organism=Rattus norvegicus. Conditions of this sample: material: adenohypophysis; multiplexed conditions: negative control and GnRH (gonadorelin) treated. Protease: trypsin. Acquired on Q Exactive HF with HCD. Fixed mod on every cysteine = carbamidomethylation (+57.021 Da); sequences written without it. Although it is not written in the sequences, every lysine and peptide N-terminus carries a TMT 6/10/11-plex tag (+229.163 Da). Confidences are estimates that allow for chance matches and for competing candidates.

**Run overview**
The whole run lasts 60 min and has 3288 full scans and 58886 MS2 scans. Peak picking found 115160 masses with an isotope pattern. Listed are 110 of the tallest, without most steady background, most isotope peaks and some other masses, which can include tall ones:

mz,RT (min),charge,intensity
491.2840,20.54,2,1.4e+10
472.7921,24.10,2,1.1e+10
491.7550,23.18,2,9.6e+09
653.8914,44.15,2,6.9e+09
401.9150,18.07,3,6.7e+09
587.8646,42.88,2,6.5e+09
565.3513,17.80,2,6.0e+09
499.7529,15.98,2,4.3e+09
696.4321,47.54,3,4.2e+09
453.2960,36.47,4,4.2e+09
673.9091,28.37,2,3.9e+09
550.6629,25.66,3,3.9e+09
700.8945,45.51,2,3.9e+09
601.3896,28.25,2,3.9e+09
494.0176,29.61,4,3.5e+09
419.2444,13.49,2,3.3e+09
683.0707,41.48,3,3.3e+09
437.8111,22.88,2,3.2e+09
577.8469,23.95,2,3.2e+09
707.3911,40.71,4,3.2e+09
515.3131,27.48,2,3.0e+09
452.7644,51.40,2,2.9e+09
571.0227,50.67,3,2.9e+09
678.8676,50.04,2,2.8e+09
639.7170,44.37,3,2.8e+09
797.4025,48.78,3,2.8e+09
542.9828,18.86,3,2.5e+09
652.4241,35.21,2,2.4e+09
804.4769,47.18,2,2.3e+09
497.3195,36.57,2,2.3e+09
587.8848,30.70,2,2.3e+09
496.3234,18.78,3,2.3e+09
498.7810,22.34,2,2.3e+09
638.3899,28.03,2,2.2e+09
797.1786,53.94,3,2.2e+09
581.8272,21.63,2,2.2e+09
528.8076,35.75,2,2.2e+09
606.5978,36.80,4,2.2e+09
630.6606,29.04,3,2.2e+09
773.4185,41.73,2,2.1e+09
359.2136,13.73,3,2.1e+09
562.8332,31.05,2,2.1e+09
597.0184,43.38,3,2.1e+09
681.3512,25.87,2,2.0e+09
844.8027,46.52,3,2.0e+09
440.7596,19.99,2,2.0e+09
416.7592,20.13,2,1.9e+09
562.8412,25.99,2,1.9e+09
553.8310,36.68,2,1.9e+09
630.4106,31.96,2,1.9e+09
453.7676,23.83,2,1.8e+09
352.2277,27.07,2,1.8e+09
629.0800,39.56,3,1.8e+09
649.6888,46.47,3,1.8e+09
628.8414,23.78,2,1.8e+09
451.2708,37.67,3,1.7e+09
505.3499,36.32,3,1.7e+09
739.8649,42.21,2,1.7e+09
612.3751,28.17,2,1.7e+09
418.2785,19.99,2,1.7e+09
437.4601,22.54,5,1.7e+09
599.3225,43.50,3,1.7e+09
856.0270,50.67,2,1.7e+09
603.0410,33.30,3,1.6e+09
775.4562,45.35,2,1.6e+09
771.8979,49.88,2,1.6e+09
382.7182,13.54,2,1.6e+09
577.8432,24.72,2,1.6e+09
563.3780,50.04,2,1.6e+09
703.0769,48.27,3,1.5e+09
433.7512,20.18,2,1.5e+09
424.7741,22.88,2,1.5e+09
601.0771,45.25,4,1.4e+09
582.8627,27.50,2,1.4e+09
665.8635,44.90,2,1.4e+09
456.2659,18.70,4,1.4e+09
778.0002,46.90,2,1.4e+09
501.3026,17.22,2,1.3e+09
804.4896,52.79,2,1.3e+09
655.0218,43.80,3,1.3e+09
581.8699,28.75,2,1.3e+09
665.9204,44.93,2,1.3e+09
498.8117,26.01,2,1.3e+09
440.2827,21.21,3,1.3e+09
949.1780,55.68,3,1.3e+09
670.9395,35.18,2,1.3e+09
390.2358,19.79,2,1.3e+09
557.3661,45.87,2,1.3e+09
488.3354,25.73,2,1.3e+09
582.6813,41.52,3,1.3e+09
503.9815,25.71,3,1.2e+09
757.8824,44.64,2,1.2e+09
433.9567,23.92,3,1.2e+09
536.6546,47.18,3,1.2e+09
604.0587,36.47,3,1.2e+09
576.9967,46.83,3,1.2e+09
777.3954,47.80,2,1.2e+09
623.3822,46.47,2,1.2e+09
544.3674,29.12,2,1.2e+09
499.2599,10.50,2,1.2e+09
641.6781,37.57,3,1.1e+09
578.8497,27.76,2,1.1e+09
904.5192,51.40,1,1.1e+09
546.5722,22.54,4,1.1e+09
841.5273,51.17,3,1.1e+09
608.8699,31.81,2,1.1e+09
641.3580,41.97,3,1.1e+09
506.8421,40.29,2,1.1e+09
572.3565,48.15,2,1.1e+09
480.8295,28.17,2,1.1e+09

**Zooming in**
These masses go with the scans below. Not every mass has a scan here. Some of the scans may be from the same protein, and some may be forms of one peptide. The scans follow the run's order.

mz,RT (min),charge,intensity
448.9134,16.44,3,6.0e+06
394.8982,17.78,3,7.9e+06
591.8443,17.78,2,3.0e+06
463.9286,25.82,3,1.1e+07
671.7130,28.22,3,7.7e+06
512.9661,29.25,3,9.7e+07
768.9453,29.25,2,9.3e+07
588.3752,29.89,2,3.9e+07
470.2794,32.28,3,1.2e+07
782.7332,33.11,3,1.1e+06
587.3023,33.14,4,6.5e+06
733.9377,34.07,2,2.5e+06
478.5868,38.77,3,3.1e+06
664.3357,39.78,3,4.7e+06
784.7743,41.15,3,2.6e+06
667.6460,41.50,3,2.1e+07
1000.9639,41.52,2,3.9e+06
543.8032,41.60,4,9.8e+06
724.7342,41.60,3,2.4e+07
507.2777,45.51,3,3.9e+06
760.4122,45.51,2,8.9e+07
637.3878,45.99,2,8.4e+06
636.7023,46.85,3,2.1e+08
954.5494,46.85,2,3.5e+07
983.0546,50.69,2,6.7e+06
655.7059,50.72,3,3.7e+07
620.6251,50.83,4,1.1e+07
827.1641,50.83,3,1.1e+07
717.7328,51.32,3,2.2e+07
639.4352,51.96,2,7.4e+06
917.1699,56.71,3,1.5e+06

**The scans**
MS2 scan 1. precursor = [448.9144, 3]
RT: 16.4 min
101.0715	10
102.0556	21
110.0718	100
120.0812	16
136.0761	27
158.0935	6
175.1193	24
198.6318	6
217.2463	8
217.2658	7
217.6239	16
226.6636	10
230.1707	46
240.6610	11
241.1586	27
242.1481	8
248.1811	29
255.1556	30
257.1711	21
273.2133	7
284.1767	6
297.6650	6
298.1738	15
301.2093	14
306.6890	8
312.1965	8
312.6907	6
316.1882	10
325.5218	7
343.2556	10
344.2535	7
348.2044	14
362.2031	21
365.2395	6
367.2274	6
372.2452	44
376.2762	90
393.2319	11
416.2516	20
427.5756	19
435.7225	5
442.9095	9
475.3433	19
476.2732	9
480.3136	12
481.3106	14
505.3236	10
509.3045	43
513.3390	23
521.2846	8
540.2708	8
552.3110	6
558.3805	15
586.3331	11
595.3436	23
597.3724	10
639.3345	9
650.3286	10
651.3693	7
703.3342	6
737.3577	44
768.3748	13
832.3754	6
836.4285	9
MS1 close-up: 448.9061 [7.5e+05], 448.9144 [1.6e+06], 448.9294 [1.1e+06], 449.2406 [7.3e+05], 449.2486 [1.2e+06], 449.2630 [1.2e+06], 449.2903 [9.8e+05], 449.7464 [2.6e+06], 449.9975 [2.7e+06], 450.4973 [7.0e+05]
Fragment matches:
mz,ion
110.0718,imm. H
230.1707,intact tag
737.3577,y6
372.2452,b2
509.3045,b3
255.1556,b3++
175.1193,y1
102.0556,imm. E
120.0812,imm. F
481.3106,a3
348.2044,b5++
301.2093,b1
101.0715,imm. Q
650.3286,y5
836.4285,y7
442.9095,precursor-H2O+++
521.2846,y4
344.2535,a2
273.2133,a1
158.0935,y1-NH3
Possible sequences:
1. AAHVSEQFAR (confident)
Protein: Cullin-7 (Cul7, D3ZEF4)

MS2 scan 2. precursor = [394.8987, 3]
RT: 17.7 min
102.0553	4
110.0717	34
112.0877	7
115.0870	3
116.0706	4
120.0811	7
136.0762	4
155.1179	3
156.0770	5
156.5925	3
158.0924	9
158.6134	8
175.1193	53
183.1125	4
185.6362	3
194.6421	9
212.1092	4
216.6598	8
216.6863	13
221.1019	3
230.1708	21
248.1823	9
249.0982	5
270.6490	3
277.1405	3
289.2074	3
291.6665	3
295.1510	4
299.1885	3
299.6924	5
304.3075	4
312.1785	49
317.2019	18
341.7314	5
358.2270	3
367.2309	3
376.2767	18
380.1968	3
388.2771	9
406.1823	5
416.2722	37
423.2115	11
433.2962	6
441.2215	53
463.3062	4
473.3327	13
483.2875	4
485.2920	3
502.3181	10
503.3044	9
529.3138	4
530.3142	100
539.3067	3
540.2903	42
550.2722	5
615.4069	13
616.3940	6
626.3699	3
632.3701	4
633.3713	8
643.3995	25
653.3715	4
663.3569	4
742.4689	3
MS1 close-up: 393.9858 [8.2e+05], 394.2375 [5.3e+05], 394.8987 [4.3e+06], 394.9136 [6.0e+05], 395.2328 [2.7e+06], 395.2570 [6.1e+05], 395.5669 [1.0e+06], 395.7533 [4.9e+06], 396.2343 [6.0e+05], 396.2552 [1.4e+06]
Fragment matches:
mz,ion
530.3142,b3
441.2215,y3
175.1193,y1
312.1785,y2
540.2903,y4
416.2722,b2
110.0717,imm. H
643.3995,b4
230.1708,intact tag
317.2019,b1
615.4069,a4
423.2115,y3-H2O
502.3181,a3
158.0924,y1-NH3
388.2771,a2
112.0877,imm. R-NH3
653.3715,y5
102.0553,imm. E
295.1510,y2-NH3
212.1092,y3-H2O++
289.2074,a1
626.3699,b4-NH3
270.6490,y4++
156.5925,y2++
742.4689,b5
Possible sequences:
1. SVNIVEHR (probable)
Protein: Transcription elongation factor, mitochondrial (Tefm, Q4KM51)

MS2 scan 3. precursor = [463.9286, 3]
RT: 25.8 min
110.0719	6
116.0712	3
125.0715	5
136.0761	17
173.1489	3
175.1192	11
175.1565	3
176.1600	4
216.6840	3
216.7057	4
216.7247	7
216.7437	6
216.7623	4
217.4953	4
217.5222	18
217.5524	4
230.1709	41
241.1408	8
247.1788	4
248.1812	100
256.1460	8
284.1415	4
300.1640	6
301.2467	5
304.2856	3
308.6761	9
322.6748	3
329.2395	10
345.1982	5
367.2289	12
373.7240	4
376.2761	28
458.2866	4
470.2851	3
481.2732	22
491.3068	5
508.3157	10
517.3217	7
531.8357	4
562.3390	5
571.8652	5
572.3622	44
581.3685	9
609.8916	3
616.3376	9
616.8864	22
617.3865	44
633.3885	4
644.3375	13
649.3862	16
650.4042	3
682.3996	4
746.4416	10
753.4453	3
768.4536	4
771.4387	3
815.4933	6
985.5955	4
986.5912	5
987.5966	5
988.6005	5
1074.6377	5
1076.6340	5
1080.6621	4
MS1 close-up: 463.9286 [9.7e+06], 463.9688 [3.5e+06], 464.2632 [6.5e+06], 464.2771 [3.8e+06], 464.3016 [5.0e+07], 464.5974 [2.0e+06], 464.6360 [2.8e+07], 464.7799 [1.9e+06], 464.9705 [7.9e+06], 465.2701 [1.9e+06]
Fragment matches:
mz,ion
230.1709,intact tag
376.2761,y1
481.2732,b2
136.0761,imm. Y
649.3862,y3
644.3375,b3
367.2289,b1
746.4416,y4
616.3376,a3
241.1408,b2++
110.0719,imm. H
373.7240,y4++
322.6748,b3++
Possible sequences:
1. HNYPWSK (probable)
Protein: Fam91a1 protein (Fam91a1, B2RYP3)

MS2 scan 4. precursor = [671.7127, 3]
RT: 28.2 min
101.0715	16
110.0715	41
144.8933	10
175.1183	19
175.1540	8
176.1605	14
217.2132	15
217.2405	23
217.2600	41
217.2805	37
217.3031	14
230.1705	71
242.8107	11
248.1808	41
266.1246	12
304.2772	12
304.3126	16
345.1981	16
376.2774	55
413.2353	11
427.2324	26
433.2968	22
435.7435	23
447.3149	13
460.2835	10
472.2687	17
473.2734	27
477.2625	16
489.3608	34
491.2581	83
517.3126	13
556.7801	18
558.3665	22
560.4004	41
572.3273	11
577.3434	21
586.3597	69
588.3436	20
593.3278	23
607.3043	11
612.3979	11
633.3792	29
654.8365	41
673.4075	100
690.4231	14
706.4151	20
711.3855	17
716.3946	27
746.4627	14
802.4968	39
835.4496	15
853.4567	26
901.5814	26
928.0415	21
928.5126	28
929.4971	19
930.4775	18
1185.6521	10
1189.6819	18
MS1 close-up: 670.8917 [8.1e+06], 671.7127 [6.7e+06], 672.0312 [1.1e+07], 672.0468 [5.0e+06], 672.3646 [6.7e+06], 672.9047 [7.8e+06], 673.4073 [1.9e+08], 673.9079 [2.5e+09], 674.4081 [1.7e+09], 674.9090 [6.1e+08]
Fragment matches:
mz,ion
491.2581,b6++
230.1705,intact tag
376.2774,y1
560.4004,y3
110.0715,imm. H
802.4968,y5
489.3608,y2
716.3946,b4
427.2324,b5++
901.5814,y6
853.4567,b5
588.3436,b3
556.7801,b7++
101.0715,imm. Q
835.4496,b5-H2O
572.3273,y8-NH3++
460.2835,b2
Possible sequences:
1. MVQQHQMVNQALK (confident)
Protein: BolA family member 3 (Bola3, A0ABK0LLV6)

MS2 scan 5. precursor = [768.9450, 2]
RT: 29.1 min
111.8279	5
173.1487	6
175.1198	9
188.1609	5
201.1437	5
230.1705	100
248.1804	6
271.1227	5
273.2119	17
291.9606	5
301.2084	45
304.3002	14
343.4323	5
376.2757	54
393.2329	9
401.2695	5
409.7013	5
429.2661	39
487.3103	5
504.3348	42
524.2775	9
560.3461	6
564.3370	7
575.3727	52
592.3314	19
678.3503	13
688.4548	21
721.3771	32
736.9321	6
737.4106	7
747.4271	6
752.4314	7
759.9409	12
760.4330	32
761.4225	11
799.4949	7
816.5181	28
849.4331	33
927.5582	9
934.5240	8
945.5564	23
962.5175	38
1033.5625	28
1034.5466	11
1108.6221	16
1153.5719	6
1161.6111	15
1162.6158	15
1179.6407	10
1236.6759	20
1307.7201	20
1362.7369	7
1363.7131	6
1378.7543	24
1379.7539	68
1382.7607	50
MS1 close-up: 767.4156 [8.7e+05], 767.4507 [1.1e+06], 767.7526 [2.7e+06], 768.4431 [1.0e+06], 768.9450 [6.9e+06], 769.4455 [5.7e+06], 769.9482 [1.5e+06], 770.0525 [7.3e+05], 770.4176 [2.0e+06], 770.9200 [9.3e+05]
Fragment matches:
mz,ion
230.1705,intact tag
376.2757,y1
575.3727,y3
301.2084,b1
504.3348,y2
429.2661,b2
962.5175,b6
849.4331,b5
760.4330,precursor-NH3++
721.3771,b4
1033.5625,b7
816.5181,y5
945.5564,y6
688.4548,y4
1236.6759,y8
592.3314,b3
273.2119,a1
1108.6221,y7
1162.6158,b8 13C
1161.6111,b8
759.9409,precursor-H2O++
927.5582,y6-H2O
934.5240,a6
799.4949,y5-NH3
564.3370,a3
401.2695,a2
487.3103,y2-NH3
Possible sequences:
1. AQYEQLAQK (confident)
Protein: Keratin, type I cytoskeletal 18 (Krt18, Q5BJY9) (or a close relative)

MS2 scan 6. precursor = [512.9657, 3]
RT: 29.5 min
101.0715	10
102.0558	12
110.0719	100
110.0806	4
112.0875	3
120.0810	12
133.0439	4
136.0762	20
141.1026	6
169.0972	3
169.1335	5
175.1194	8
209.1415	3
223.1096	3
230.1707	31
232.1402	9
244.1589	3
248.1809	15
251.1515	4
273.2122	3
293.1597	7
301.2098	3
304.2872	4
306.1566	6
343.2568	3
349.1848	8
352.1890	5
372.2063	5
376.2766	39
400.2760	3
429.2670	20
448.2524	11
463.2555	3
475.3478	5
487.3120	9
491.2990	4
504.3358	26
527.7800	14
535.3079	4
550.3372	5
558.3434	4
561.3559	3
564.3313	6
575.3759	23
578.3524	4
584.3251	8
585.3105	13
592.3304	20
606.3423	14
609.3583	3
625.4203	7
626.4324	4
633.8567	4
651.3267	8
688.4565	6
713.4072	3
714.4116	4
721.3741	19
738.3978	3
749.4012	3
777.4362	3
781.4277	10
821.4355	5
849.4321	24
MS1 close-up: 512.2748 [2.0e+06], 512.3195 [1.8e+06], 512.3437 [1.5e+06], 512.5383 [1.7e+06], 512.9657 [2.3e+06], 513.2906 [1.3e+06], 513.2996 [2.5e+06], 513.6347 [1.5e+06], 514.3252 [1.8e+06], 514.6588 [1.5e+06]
The same neutral mass as scan 5, at another charge and at about the same time. Shared peaks include that scan's b2, b3, b4, b5, y1, y2, y3 and y4.
Fragment matches:
mz,ion
376.2766,y1
230.1707,intact tag
504.3358,y2
849.4321,b5
575.3759,y3
429.2670,b2
592.3304,b3
136.0762,imm. Y
721.3741,b4
102.0558,imm. E
101.0715,imm. Q
487.3120,y2-NH3
564.3313,a3
688.4565,y4
821.4355,a5
558.3434,y3-NH3
244.1589,y2-NH3++
273.2122,a1
301.2098,b1
Possible sequences:
1. AQYEQLAQK (confident)
Protein: Keratin, type I cytoskeletal 18 (Krt18, Q5BJY9) (or a close relative)

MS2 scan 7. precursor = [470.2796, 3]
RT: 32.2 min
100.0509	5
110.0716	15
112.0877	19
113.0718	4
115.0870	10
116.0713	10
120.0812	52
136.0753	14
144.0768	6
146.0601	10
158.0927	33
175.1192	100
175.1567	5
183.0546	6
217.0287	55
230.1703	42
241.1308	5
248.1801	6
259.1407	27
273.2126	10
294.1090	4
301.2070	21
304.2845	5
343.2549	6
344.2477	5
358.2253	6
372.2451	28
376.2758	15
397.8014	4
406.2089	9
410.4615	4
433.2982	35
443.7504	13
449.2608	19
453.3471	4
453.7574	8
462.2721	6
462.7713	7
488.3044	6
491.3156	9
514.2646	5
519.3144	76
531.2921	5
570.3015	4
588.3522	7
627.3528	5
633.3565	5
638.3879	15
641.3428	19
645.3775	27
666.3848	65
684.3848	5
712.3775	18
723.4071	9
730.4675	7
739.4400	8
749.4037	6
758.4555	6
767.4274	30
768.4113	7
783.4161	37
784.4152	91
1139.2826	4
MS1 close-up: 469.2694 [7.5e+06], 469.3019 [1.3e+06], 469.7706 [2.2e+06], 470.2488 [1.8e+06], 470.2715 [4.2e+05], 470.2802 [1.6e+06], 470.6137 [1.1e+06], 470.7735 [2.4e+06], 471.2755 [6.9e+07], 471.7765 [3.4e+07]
Fragment matches: none made
Possible sequences: no confident match

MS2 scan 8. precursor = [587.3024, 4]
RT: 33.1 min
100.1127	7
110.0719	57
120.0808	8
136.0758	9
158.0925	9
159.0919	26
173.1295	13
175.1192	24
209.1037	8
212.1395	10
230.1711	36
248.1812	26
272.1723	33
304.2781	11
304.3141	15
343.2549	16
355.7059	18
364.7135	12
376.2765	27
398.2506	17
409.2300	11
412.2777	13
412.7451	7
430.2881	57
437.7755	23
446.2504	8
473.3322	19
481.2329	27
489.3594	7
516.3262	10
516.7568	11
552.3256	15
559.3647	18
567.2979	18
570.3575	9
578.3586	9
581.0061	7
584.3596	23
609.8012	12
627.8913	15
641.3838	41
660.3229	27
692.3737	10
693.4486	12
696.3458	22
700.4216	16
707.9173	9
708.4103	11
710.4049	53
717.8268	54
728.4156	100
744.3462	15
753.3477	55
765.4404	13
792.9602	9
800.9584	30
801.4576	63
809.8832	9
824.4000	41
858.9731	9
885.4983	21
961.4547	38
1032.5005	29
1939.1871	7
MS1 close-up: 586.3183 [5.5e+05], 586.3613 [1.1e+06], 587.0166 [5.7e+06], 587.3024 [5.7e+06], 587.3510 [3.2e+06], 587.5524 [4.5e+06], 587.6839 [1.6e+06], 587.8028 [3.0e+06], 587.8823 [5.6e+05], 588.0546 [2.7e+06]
Fragment matches:
mz,ion
728.4156,b6
430.2881,b2
110.0719,imm. H
753.3477,y13++
717.8268,y12++
710.4049,b6-H2O
641.3838,b5
824.4000,y7
961.4547,y8
230.1711,intact tag
272.1723,y2
1032.5005,y9
481.2329,y8++
660.3229,y11++
159.0919,imm. W
175.1192,y1
584.3596,b4
696.3458,y6
567.2979,y5
343.2549,b1
700.4216,a6
744.3462,y13-H2O++
412.2777,b2-H2O
609.8012,y10++
409.2300,y3
516.7568,y9++
158.0925,y1-NH3
809.8832,y14++
209.1037,int(AH)
Possible sequences:
1. LSPGGSLADTWAHQEGTHPR (confident)
Protein: Serine/threonine-protein kinase TBK1 (Tbk1, D4A7D3)

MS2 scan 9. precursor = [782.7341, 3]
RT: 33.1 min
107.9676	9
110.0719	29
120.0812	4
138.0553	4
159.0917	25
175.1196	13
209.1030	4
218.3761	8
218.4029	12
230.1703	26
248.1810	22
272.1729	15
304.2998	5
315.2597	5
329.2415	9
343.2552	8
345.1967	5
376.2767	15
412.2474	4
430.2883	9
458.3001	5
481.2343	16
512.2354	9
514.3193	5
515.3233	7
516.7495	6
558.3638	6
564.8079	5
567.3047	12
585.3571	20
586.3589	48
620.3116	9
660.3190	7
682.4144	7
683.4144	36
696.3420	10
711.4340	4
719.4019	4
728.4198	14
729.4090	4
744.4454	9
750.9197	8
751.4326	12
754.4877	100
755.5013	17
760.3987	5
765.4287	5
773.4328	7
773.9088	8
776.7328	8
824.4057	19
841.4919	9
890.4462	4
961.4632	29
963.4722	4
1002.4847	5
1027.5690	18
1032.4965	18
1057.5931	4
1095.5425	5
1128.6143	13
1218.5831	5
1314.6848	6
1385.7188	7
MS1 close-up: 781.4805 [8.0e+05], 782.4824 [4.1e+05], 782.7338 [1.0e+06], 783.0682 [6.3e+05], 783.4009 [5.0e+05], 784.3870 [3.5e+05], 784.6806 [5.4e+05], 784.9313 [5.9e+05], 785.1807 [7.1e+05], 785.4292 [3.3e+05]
Same neutral mass as scan 8, at another charge and at about the same time. Shared peaks include that scan's y5, y6, y7, y8, y8++, y9, y9++ and y11++.
Fragment matches:
mz,ion
110.0719,imm. H
961.4632,y8
230.1703,intact tag
159.0917,imm. W
824.4057,y7
1027.5690,b9
1032.4965,y9
481.2343,y8++
272.1729,y2
728.4198,b6
1128.6143,b10
175.1196,y1
567.3047,y5
696.3420,y6
841.4919,b7
430.2883,b2
776.7328,precursor-H2O+++
343.2552,b1
1385.7188,b12
660.3190,y11++
516.7495,y9++
1314.6848,b11
1218.5831,y10
1002.4847,y19++
315.2597,a1
890.4462,b15++
Possible sequences:
1. LSPGGSLADTWAHQEGTHPR (confident)
Protein: Serine/threonine-protein kinase TBK1 (Tbk1, D4A7D3)

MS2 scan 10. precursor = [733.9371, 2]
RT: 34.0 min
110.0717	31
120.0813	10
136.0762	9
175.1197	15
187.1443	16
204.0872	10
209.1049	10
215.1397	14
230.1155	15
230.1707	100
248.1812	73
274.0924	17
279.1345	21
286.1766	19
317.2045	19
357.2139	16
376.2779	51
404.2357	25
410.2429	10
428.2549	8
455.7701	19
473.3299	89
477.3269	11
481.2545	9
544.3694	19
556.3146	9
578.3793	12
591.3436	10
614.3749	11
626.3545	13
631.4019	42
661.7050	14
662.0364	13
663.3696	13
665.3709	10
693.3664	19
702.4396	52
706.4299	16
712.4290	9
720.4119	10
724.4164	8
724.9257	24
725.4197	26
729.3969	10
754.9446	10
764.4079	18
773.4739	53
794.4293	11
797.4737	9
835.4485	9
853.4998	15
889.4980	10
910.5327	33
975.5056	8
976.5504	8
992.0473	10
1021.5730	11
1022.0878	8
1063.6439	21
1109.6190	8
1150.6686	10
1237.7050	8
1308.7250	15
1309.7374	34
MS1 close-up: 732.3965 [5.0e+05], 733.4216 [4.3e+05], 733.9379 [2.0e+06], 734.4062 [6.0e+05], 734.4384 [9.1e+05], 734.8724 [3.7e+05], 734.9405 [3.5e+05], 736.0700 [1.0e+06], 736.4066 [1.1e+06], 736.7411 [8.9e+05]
Fragment matches:
mz,ion
230.1707,intact tag
376.2779,y1
725.4197,precursor-NH3++
404.2357,b2
724.9257,precursor-H2O++
1063.6439,y7
317.2045,b1
706.4299,y4
853.4998,y5
578.3793,y3
614.3749,b4
477.3269,y2
889.4980,b6
120.0813,imm. F
1150.6686,y8
Possible sequences:
1. SSPIFQTTK (confident)
Protein: Nuclear factor of activated T-cells 5 (Nfat5, D3ZGB1)

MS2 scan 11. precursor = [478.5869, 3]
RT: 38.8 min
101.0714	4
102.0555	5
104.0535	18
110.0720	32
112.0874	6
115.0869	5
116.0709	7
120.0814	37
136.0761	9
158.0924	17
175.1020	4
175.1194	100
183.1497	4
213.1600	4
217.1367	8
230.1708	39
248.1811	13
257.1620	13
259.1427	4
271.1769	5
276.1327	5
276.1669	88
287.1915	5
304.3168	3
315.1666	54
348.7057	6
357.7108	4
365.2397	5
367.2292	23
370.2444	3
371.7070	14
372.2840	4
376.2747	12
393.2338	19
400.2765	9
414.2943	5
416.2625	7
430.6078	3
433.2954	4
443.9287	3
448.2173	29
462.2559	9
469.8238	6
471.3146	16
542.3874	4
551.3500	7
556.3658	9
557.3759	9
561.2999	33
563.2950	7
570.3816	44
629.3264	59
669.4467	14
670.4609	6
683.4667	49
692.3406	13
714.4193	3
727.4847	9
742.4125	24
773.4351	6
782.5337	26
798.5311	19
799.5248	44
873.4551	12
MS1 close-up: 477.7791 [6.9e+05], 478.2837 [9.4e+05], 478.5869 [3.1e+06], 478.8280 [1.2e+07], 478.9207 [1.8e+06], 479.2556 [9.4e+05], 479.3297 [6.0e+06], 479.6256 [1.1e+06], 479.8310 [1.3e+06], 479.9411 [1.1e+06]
Fragment matches:
mz,ion
175.1194,y1
276.1669,y2
629.3264,b3
315.1666,b3++
230.1708,intact tag
120.0814,imm. F
561.2999,y5
110.0720,imm. H
448.2173,y4
742.4125,b4
367.2292,b1
104.0535,imm. M
158.0924,y1-NH3
371.7070,b4++
692.3406,y6
873.4551,b5
112.0874,imm. R-NH3
259.1427,y2-NH3
714.4193,a4
Possible sequences:
1. HFDLMIGDTR (confident)
Protein: Transcription elongation factor, mitochondrial (Tefm, Q4KM51)

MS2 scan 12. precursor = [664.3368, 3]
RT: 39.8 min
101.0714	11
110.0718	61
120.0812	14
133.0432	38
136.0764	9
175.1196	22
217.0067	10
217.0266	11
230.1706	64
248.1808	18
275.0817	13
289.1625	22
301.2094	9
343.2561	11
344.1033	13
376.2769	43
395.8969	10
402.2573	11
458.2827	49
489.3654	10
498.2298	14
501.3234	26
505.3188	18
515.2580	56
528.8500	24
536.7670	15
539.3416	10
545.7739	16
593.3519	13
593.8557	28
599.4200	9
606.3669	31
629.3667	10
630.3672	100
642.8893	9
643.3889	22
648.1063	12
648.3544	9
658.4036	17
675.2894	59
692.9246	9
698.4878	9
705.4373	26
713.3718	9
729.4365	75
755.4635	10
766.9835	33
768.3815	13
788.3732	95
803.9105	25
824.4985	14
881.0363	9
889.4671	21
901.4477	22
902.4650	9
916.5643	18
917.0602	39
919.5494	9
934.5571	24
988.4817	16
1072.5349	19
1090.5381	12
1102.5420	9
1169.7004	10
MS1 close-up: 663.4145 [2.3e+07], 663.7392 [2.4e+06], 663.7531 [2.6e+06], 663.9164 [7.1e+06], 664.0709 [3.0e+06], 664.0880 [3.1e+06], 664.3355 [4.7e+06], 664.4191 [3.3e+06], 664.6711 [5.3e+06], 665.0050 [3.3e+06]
Fragment matches:
mz,ion
630.3672,b4
788.3732,y6
729.4365,b5
230.1706,intact tag
675.2894,y5
515.2580,y4
133.0432,imm. C(cam)
501.3234,b3
289.1625,y2
175.1196,y1
889.4671,b6
1072.5349,b8-H2O
988.4817,y8
498.2298,y4-NH3
1090.5381,b8
402.2573,b2
1102.5420,y9
Possible sequences:
1. TAVEVCNSILCPENR (confident)
Protein: Transcription elongation factor, mitochondrial (Tefm, Q4KM51)

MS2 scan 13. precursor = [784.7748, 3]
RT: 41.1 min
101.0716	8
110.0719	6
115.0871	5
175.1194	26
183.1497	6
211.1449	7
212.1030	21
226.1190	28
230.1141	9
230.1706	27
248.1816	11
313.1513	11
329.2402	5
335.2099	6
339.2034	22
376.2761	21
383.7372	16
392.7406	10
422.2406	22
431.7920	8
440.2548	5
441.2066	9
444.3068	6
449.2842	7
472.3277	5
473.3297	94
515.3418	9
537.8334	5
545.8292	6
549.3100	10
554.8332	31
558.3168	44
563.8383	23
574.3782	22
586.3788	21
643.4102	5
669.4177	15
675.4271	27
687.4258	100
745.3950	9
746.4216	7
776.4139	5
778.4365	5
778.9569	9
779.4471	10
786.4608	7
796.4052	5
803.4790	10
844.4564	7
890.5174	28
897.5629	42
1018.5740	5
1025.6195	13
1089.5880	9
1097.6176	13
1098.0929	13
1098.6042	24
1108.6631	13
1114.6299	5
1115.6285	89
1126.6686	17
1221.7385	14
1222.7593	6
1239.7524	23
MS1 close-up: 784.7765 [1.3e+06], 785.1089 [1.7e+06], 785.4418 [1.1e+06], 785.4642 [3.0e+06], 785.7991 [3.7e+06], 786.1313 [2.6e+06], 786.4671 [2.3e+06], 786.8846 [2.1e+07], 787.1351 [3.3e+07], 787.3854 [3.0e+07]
Fragment matches:
mz,ion
230.1706,intact tag
175.1194,y1
745.3950,b5
778.9569,b11++
1089.5880,b16++
101.0716,imm. Q
844.4564,b6
746.4216,y11-NH3++
796.4052,y6
Possible sequences:
1. GEETVVIGQGKPYVFDR (probable)
Protein: Kinesin heavy chain isoform 5C (Kif5c, P56536)
Another precursor seems to contribute: TIAATPIQTLPQSQTTPK (3+, m/z 785.46): y1 376.2761, y2 473.3297, b3 515.3418, y3 574.3782, b4 586.3788, y4 675.4271, b5 687.4258, y5 803.4790, y6 890.5174, b7 897.5629, y7 1018.5740, b8 1025.6195, y8 1115.6285, b9 1126.6686, b10 1239.7524

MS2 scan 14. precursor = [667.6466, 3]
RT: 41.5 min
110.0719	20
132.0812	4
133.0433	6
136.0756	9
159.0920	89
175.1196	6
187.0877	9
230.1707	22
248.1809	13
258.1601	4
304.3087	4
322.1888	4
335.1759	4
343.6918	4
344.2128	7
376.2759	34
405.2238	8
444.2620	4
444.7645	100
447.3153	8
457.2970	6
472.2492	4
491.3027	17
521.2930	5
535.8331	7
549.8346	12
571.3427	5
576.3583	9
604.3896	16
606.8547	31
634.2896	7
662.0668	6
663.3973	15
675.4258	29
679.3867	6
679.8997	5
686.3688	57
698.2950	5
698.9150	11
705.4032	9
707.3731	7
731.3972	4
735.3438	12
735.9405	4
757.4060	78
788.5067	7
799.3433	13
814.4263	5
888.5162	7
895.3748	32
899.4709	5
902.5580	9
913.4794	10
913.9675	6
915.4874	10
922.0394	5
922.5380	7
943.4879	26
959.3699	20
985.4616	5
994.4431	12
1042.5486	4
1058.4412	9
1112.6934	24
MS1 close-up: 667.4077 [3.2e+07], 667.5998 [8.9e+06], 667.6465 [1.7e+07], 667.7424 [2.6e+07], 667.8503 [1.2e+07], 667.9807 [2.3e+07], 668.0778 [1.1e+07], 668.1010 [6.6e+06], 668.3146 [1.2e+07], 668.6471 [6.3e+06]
Fragment matches:
mz,ion
159.0920,imm. W
757.4060,b5
686.3688,b4
895.3748,y7-CH4SO
943.4879,b6
230.1707,intact tag
959.3699,y7
799.3433,y6
735.3438,y6-CH4SO
994.4431,y8-CH4SO
915.4874,a6
1058.4412,y8
405.2238,y3-CH4SO
344.2128,b1
133.0433,imm. C(cam)
457.2970,b2
175.1196,y1
698.2950,y5
571.3427,b3
1042.5486,b7
322.1888,y2
Possible sequences:
1. NINDAWVCTNDM(ox)FR (confident)
Protein: Nuclear transport factor 2 (Nutf2, P61972)

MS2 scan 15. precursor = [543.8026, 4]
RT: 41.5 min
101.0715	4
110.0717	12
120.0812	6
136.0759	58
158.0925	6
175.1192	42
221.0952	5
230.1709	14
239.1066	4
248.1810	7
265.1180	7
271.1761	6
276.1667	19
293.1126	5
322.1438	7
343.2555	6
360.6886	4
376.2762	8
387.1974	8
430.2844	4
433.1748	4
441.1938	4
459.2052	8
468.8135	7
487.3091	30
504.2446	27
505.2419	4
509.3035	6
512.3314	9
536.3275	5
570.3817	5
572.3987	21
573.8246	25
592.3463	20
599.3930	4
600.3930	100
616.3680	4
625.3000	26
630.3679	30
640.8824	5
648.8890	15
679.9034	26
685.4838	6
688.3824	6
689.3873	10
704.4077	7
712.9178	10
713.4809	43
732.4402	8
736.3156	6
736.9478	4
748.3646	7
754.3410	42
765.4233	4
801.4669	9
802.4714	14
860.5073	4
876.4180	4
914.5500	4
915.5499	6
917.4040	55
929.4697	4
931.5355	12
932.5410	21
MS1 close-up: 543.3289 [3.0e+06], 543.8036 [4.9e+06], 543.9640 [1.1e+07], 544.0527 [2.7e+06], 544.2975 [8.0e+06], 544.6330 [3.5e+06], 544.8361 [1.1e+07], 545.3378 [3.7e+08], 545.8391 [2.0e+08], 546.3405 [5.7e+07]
Fragment matches:
mz,ion
504.2446,b2
592.3463,y8++
648.8890,y9++
230.1709,intact tag
712.9178,y10++
512.3314,y7++
376.2762,y1
704.4077,y10-NH3++
468.8135,y6++
748.3646,b4
120.0812,imm. F
570.3817,y3
876.4180,b5
101.0715,imm. Q
Possible sequences:
1. NCPFQLCSPIRPPK (probable)
Protein: Prolyl endopeptidase-like (Prepl, Q5HZA6)

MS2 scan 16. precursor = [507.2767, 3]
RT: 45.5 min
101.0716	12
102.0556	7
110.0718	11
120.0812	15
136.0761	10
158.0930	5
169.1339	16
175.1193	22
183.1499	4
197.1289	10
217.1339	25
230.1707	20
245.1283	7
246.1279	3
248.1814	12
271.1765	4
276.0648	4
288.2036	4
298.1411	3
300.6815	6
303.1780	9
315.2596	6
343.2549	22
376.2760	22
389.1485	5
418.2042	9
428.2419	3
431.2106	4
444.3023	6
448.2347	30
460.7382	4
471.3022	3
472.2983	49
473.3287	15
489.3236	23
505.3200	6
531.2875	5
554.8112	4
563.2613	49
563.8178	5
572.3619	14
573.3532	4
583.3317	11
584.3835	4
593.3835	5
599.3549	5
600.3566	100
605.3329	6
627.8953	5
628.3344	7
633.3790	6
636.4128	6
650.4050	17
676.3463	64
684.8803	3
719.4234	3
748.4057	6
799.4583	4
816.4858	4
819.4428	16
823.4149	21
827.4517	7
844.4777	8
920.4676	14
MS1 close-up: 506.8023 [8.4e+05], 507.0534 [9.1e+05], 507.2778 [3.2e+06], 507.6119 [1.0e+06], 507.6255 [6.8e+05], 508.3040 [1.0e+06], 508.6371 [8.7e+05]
Fragment matches:
mz,ion
600.3566,b3
676.3463,y5
563.2613,y4
472.2983,b2
448.2347,y3
217.1339,int(PF-CO)
175.1193,y1
343.2549,b1
823.4149,y6
230.1707,intact tag
120.0812,imm. F
920.4676,y7
572.3619,a3
101.0716,imm. Q
583.3317,b3-NH3
844.4777,b5
245.1283,int(PF)
827.4517,b5-NH3
102.0556,imm. E
315.2596,a1
444.3023,a2
158.0930,y1-NH3
389.1485,int(IDC)
276.0648,int(DC)
460.7382,y7++
271.1765,y2-NH3
816.4858,a5
288.2036,y2
431.2106,y3-NH3
Possible sequences:
1. LEQPFIDCIR (confident)
Protein: Prolyl endopeptidase-like (Prepl, Q5HZA6)

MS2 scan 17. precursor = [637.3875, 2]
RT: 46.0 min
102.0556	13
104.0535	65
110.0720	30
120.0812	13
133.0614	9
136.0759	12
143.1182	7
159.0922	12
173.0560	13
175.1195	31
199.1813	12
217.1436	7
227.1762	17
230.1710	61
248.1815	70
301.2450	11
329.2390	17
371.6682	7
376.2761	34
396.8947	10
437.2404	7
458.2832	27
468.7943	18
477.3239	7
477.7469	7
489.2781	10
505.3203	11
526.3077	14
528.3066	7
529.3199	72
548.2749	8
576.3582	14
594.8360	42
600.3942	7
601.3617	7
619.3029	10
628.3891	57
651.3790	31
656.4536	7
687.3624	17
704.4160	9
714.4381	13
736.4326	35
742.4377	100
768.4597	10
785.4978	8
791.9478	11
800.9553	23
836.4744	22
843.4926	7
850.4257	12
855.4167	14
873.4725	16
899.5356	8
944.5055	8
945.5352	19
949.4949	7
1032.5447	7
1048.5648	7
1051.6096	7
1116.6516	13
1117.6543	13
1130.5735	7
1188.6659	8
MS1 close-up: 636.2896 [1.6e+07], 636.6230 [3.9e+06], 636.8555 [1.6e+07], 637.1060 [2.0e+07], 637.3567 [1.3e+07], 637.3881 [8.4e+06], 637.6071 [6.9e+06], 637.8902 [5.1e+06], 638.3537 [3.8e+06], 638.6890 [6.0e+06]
Fragment matches:
mz,ion
230.1710,intact tag
628.3891,precursor-H2O++
175.1195,y1
945.5352,y8
329.2390,b1
102.0556,imm. E
301.2450,a1
489.2781,y4
899.5356,b6
785.4978,b5
656.4536,b4
Possible sequences:
1. VTLLENLSR (probable)
Protein: a variant or close relative of Cullin-7 (Cul7, D3ZEF4)

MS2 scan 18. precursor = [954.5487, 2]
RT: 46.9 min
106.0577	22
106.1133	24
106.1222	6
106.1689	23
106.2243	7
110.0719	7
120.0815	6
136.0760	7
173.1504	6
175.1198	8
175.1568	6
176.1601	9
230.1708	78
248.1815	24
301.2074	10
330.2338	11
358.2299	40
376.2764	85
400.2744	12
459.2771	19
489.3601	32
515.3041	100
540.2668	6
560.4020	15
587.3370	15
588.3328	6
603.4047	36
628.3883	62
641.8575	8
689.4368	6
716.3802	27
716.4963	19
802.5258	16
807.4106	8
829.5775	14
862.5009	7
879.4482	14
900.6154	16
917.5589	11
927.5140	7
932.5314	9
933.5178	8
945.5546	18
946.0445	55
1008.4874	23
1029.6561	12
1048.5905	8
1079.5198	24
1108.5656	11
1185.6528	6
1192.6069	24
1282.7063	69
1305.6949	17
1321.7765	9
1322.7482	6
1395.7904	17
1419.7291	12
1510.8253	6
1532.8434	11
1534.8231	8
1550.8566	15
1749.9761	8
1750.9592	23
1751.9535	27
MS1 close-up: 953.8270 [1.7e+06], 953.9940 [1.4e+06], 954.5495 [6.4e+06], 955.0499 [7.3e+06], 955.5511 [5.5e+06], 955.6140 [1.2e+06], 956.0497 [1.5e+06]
Fragment matches:
mz,ion
376.2764,y1
230.1708,intact tag
946.0445,precursor-NH3++
358.2299,b1
603.4047,y3
489.3601,y2
716.3802,b4
1079.5198,b7
1192.6069,b8
1008.4874,b6
716.4963,y4
459.2771,b2
945.5546,precursor-H2O++
1305.6949,b9
900.6154,y6
587.3370,b3
1550.8566,y11
879.4482,b5
829.5775,y5
1419.7291,b10
1029.6561,y7
1532.8434,b11
330.2338,a1
1321.7765,y9
136.0760,imm. Y
Possible sequences:
1. QTQEYEALLNIK (confident)
Protein: Keratin, type I cytoskeletal 18 (Krt18, Q5BJY9) (or a close relative)

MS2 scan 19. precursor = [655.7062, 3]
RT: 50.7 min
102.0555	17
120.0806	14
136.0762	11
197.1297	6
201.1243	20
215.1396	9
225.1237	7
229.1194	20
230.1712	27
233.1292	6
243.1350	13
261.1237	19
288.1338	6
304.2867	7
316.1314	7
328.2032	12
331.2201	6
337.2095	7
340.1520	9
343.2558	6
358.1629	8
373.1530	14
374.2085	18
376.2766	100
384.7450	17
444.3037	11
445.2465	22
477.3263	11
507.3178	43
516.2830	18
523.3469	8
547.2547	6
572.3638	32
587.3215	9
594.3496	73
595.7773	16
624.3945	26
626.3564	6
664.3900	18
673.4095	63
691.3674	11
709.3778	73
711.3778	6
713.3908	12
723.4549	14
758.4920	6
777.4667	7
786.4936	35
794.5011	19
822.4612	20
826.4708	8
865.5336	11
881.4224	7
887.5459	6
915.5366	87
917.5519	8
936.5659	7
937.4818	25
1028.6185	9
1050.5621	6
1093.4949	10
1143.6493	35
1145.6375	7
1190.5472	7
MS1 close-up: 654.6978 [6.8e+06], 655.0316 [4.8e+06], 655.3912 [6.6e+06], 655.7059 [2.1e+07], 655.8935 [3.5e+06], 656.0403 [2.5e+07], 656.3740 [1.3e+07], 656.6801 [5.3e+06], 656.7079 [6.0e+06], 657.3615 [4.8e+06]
Fragment matches:
mz,ion
376.2766,y1
915.5366,b6
594.3496,y3
709.3778,y4
673.4095,b4
507.3178,y2
786.4936,b5
1143.6493,b8
572.3638,b3
230.1712,intact tag
937.4818,y6
201.1243,int(ID-CO)
229.1194,int(ID)
822.4612,y5
102.0555,imm. E
243.1350,int(LE)
691.3674,y4-H2O
444.3037,b2
340.1520,int(EID-H2O)
215.1396,int(TL)
1028.6185,b7
358.1629,int(EID)
225.1237,int(LE-H2O)
197.1297,int(TL-H2O)
331.2201,b1
887.5459,a6
Possible sequences:
1. TLQTLEIDLDSMK (confident)
Protein: Keratin, type I cytoskeletal 18 (Krt18, Q5BJY9) (or a close relative)
Another precursor seems to contribute: SISFIPPDGEFELMR (3+, m/z 656.35): b4 664.3900, y7 881.4224, y9 1093.4949, y10 1190.5472

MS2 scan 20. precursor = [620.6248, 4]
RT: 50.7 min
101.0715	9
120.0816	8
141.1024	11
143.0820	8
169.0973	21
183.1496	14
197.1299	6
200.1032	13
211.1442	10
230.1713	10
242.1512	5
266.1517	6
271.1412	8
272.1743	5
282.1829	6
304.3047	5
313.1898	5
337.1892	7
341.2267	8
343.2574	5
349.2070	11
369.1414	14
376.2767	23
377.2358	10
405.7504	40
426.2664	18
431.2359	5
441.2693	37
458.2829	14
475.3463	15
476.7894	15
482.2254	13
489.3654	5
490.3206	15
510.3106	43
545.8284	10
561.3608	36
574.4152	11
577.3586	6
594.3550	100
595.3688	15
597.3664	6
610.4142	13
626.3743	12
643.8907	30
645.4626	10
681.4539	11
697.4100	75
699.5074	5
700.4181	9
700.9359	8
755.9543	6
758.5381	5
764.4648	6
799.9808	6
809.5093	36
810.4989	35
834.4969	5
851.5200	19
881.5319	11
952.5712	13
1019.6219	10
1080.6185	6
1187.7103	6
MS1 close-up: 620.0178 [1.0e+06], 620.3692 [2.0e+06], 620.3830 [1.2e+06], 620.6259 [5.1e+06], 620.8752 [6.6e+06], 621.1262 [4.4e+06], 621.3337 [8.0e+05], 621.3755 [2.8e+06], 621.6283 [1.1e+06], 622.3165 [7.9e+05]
Fragment matches:
mz,ion
594.3550,y12++
697.4100,b5
510.3106,y10++
810.4989,b6
643.8907,y13++
169.0973,int(PA)
851.5200,y8
426.2664,y8++
595.3688,y5-NH3
458.2829,b2
200.1032,int(AQ)
952.5712,b8
626.3743,b4
881.5319,b7
141.1024,int(PA-CO)
230.1713,intact tag
545.8284,y11++
1019.6219,y10
101.0715,imm. Q
271.1412,int(AAQ)
143.0820,int(AA)
337.1892,int(PAPA)
764.4648,y15++
799.9808,y16++
1080.6185,b9
266.1517,int(PAP)
755.9543,y15-NH3++
197.1299,int(VP)
1187.7103,y12
242.1512,int(QL)
834.4969,y8-NH3
272.1743,y2
313.1898,int(AQL)
343.2574,b1
Possible sequences:
1. LDPAALAAQLVPAPAPAAALRPR (probable)

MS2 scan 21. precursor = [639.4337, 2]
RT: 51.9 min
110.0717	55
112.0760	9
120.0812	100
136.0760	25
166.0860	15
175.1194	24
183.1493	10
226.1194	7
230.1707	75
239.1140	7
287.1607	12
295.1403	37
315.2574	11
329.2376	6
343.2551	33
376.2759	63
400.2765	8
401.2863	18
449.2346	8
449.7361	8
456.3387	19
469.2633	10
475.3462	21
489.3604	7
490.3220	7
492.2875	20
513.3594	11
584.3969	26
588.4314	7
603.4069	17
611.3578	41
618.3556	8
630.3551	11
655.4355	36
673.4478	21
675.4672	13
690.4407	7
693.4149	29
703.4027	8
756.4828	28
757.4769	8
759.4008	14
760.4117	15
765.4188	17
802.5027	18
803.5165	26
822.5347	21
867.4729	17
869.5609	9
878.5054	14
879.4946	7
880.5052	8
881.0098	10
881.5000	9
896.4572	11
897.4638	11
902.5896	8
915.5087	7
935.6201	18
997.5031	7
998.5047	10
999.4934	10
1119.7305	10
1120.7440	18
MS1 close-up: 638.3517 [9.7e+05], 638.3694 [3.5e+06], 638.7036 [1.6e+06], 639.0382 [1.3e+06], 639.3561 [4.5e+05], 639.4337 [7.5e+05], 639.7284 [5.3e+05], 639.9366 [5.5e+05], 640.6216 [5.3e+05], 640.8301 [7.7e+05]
Fragment matches:
mz,ion
120.0812,imm. F
230.1707,intact tag
376.2759,y1
343.2551,b1
803.5165,b5
475.3462,y2
822.5347,y5
456.3387,b2
935.6201,y6
603.4069,b3
675.4672,y4
315.2574,a1
902.5896,b6
690.4407,b4
588.4314,y3
Possible sequences:
1. LLFSLVK (confident)
Protein: Cullin-7 (Cul7, D3ZEF4)

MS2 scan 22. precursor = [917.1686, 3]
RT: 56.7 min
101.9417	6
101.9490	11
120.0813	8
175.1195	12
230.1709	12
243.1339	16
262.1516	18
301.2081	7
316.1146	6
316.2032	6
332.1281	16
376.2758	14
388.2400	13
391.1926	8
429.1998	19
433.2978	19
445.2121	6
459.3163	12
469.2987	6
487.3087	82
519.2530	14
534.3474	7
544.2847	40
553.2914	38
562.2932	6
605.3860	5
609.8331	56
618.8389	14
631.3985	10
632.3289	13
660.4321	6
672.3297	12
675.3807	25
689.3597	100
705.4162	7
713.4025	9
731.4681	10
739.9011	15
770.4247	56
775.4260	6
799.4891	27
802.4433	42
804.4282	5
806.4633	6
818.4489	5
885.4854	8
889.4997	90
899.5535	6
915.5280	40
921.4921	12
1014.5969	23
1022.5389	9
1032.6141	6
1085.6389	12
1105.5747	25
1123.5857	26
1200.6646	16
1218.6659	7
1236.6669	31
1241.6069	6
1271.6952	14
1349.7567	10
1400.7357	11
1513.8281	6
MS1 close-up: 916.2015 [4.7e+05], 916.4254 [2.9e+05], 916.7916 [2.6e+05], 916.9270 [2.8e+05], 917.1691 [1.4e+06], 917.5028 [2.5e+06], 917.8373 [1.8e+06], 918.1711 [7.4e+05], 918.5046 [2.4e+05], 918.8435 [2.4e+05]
Fragment matches:
mz,ion
689.3597,y6
802.4433,y7
915.5280,y8
1236.6669,b10
1123.5857,b9
1105.5747,b9-H2O
1014.5969,y9
429.1998,int(LEAD)
262.1516,y2
243.1339,int(LE)
1200.6646,y11
519.2530,y4
1271.6952,y12
230.1709,intact tag
672.3297,y6-NH3
175.1195,y1
921.4921,b7
1085.6389,y10
1400.7357,y13
1349.7567,b11
1022.5389,b8
391.1926,y3
120.0813,imm. F
1218.6659,b10-H2O
705.4162,b5
806.4633,b6
1513.8281,y14
316.1146,int(EAD)
Possible sequences:
1. FLGGTTDTTILEADAVLLGLQESR (confident)
Protein: RCG41402, isoform CRA_b (rCG_41402, A6IH68)

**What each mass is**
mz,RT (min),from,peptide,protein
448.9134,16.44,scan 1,AAHVSEQFAR,Cul7
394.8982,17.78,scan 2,SVNIVEHR,Tefm
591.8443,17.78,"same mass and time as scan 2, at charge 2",SVNIVEHR,Tefm
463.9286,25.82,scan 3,HNYPWSK,Fam91a1
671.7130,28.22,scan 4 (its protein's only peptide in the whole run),MVQQHQMVNQALK,Bola3 (rests on one peptide)
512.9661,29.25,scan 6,AQYEQLAQK,Krt18 (or a close relative)
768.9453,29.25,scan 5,AQYEQLAQK,Krt18 (or a close relative)
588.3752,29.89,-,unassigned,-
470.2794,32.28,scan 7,unassigned,-
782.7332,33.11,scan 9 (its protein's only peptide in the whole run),LSPGGSLADTWAHQEGTHPR,Tbk1 (rests on one peptide)
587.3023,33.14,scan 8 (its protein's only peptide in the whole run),LSPGGSLADTWAHQEGTHPR,Tbk1 (rests on one peptide)
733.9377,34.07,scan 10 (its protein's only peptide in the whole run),SSPIFQTTK,Nfat5 (rests on one peptide)
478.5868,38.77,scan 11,HFDLMIGDTR,Tefm
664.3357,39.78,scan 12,TAVEVCNSILCPENR,Tefm
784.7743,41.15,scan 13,GEETVVIGQGKPYVFDR,Kif5c
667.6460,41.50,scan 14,NINDAWVCTNDM(ox)FR,Nutf2
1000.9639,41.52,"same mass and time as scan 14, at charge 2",NINDAWVCTNDM(ox)FR,Nutf2
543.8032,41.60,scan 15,NCPFQLCSPIRPPK,Prepl
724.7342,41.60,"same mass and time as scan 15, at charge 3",NCPFQLCSPIRPPK,Prepl
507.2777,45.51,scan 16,LEQPFIDCIR,Prepl
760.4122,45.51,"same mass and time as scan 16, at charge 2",LEQPFIDCIR,Prepl
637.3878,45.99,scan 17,VTLLENLSR,a variant or close relative of Cul7
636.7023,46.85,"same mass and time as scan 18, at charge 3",QTQEYEALLNIK,Krt18 (or a close relative)
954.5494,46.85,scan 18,QTQEYEALLNIK,Krt18 (or a close relative)
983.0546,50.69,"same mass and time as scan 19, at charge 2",TLQTLEIDLDSMK,Krt18 (or a close relative)
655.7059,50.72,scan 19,TLQTLEIDLDSMK,Krt18 (or a close relative)
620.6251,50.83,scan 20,LDPAALAAQLVPAPAPAAALRPR,-
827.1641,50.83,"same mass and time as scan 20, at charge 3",LDPAALAAQLVPAPAPAAALRPR,-
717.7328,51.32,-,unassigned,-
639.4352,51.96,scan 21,LLFSLVK,Cul7
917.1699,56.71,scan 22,FLGGTTDTTILEADAVLLGLQESR,"RCG41402, isoform CRA_b (A6IH68)"

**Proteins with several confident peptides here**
- Scans 1, 17 and 21: 3 peptides of Cullin-7 (Cul7, D3ZEF4) or of its close relatives.
- Scans 2, 11 and 12: 3 peptides of Transcription elongation factor, mitochondrial (Tefm, Q4KM51). These scans cover residues 100-107, 129-143 and 287-296 of its 365 residues.
- Scans 5, 6, 18 and 19: 3 peptides of Keratin, type I cytoskeletal 18 (Krt18, Q5BJY9). These scans cover residues 247-255, 295-307 and 352-363 of its 423 residues.
- Scans 15 and 16: 2 peptides of Prolyl endopeptidase-like (Prepl, Q5HZA6). These scans cover residues 152-161 and 402-415 of its 726 residues.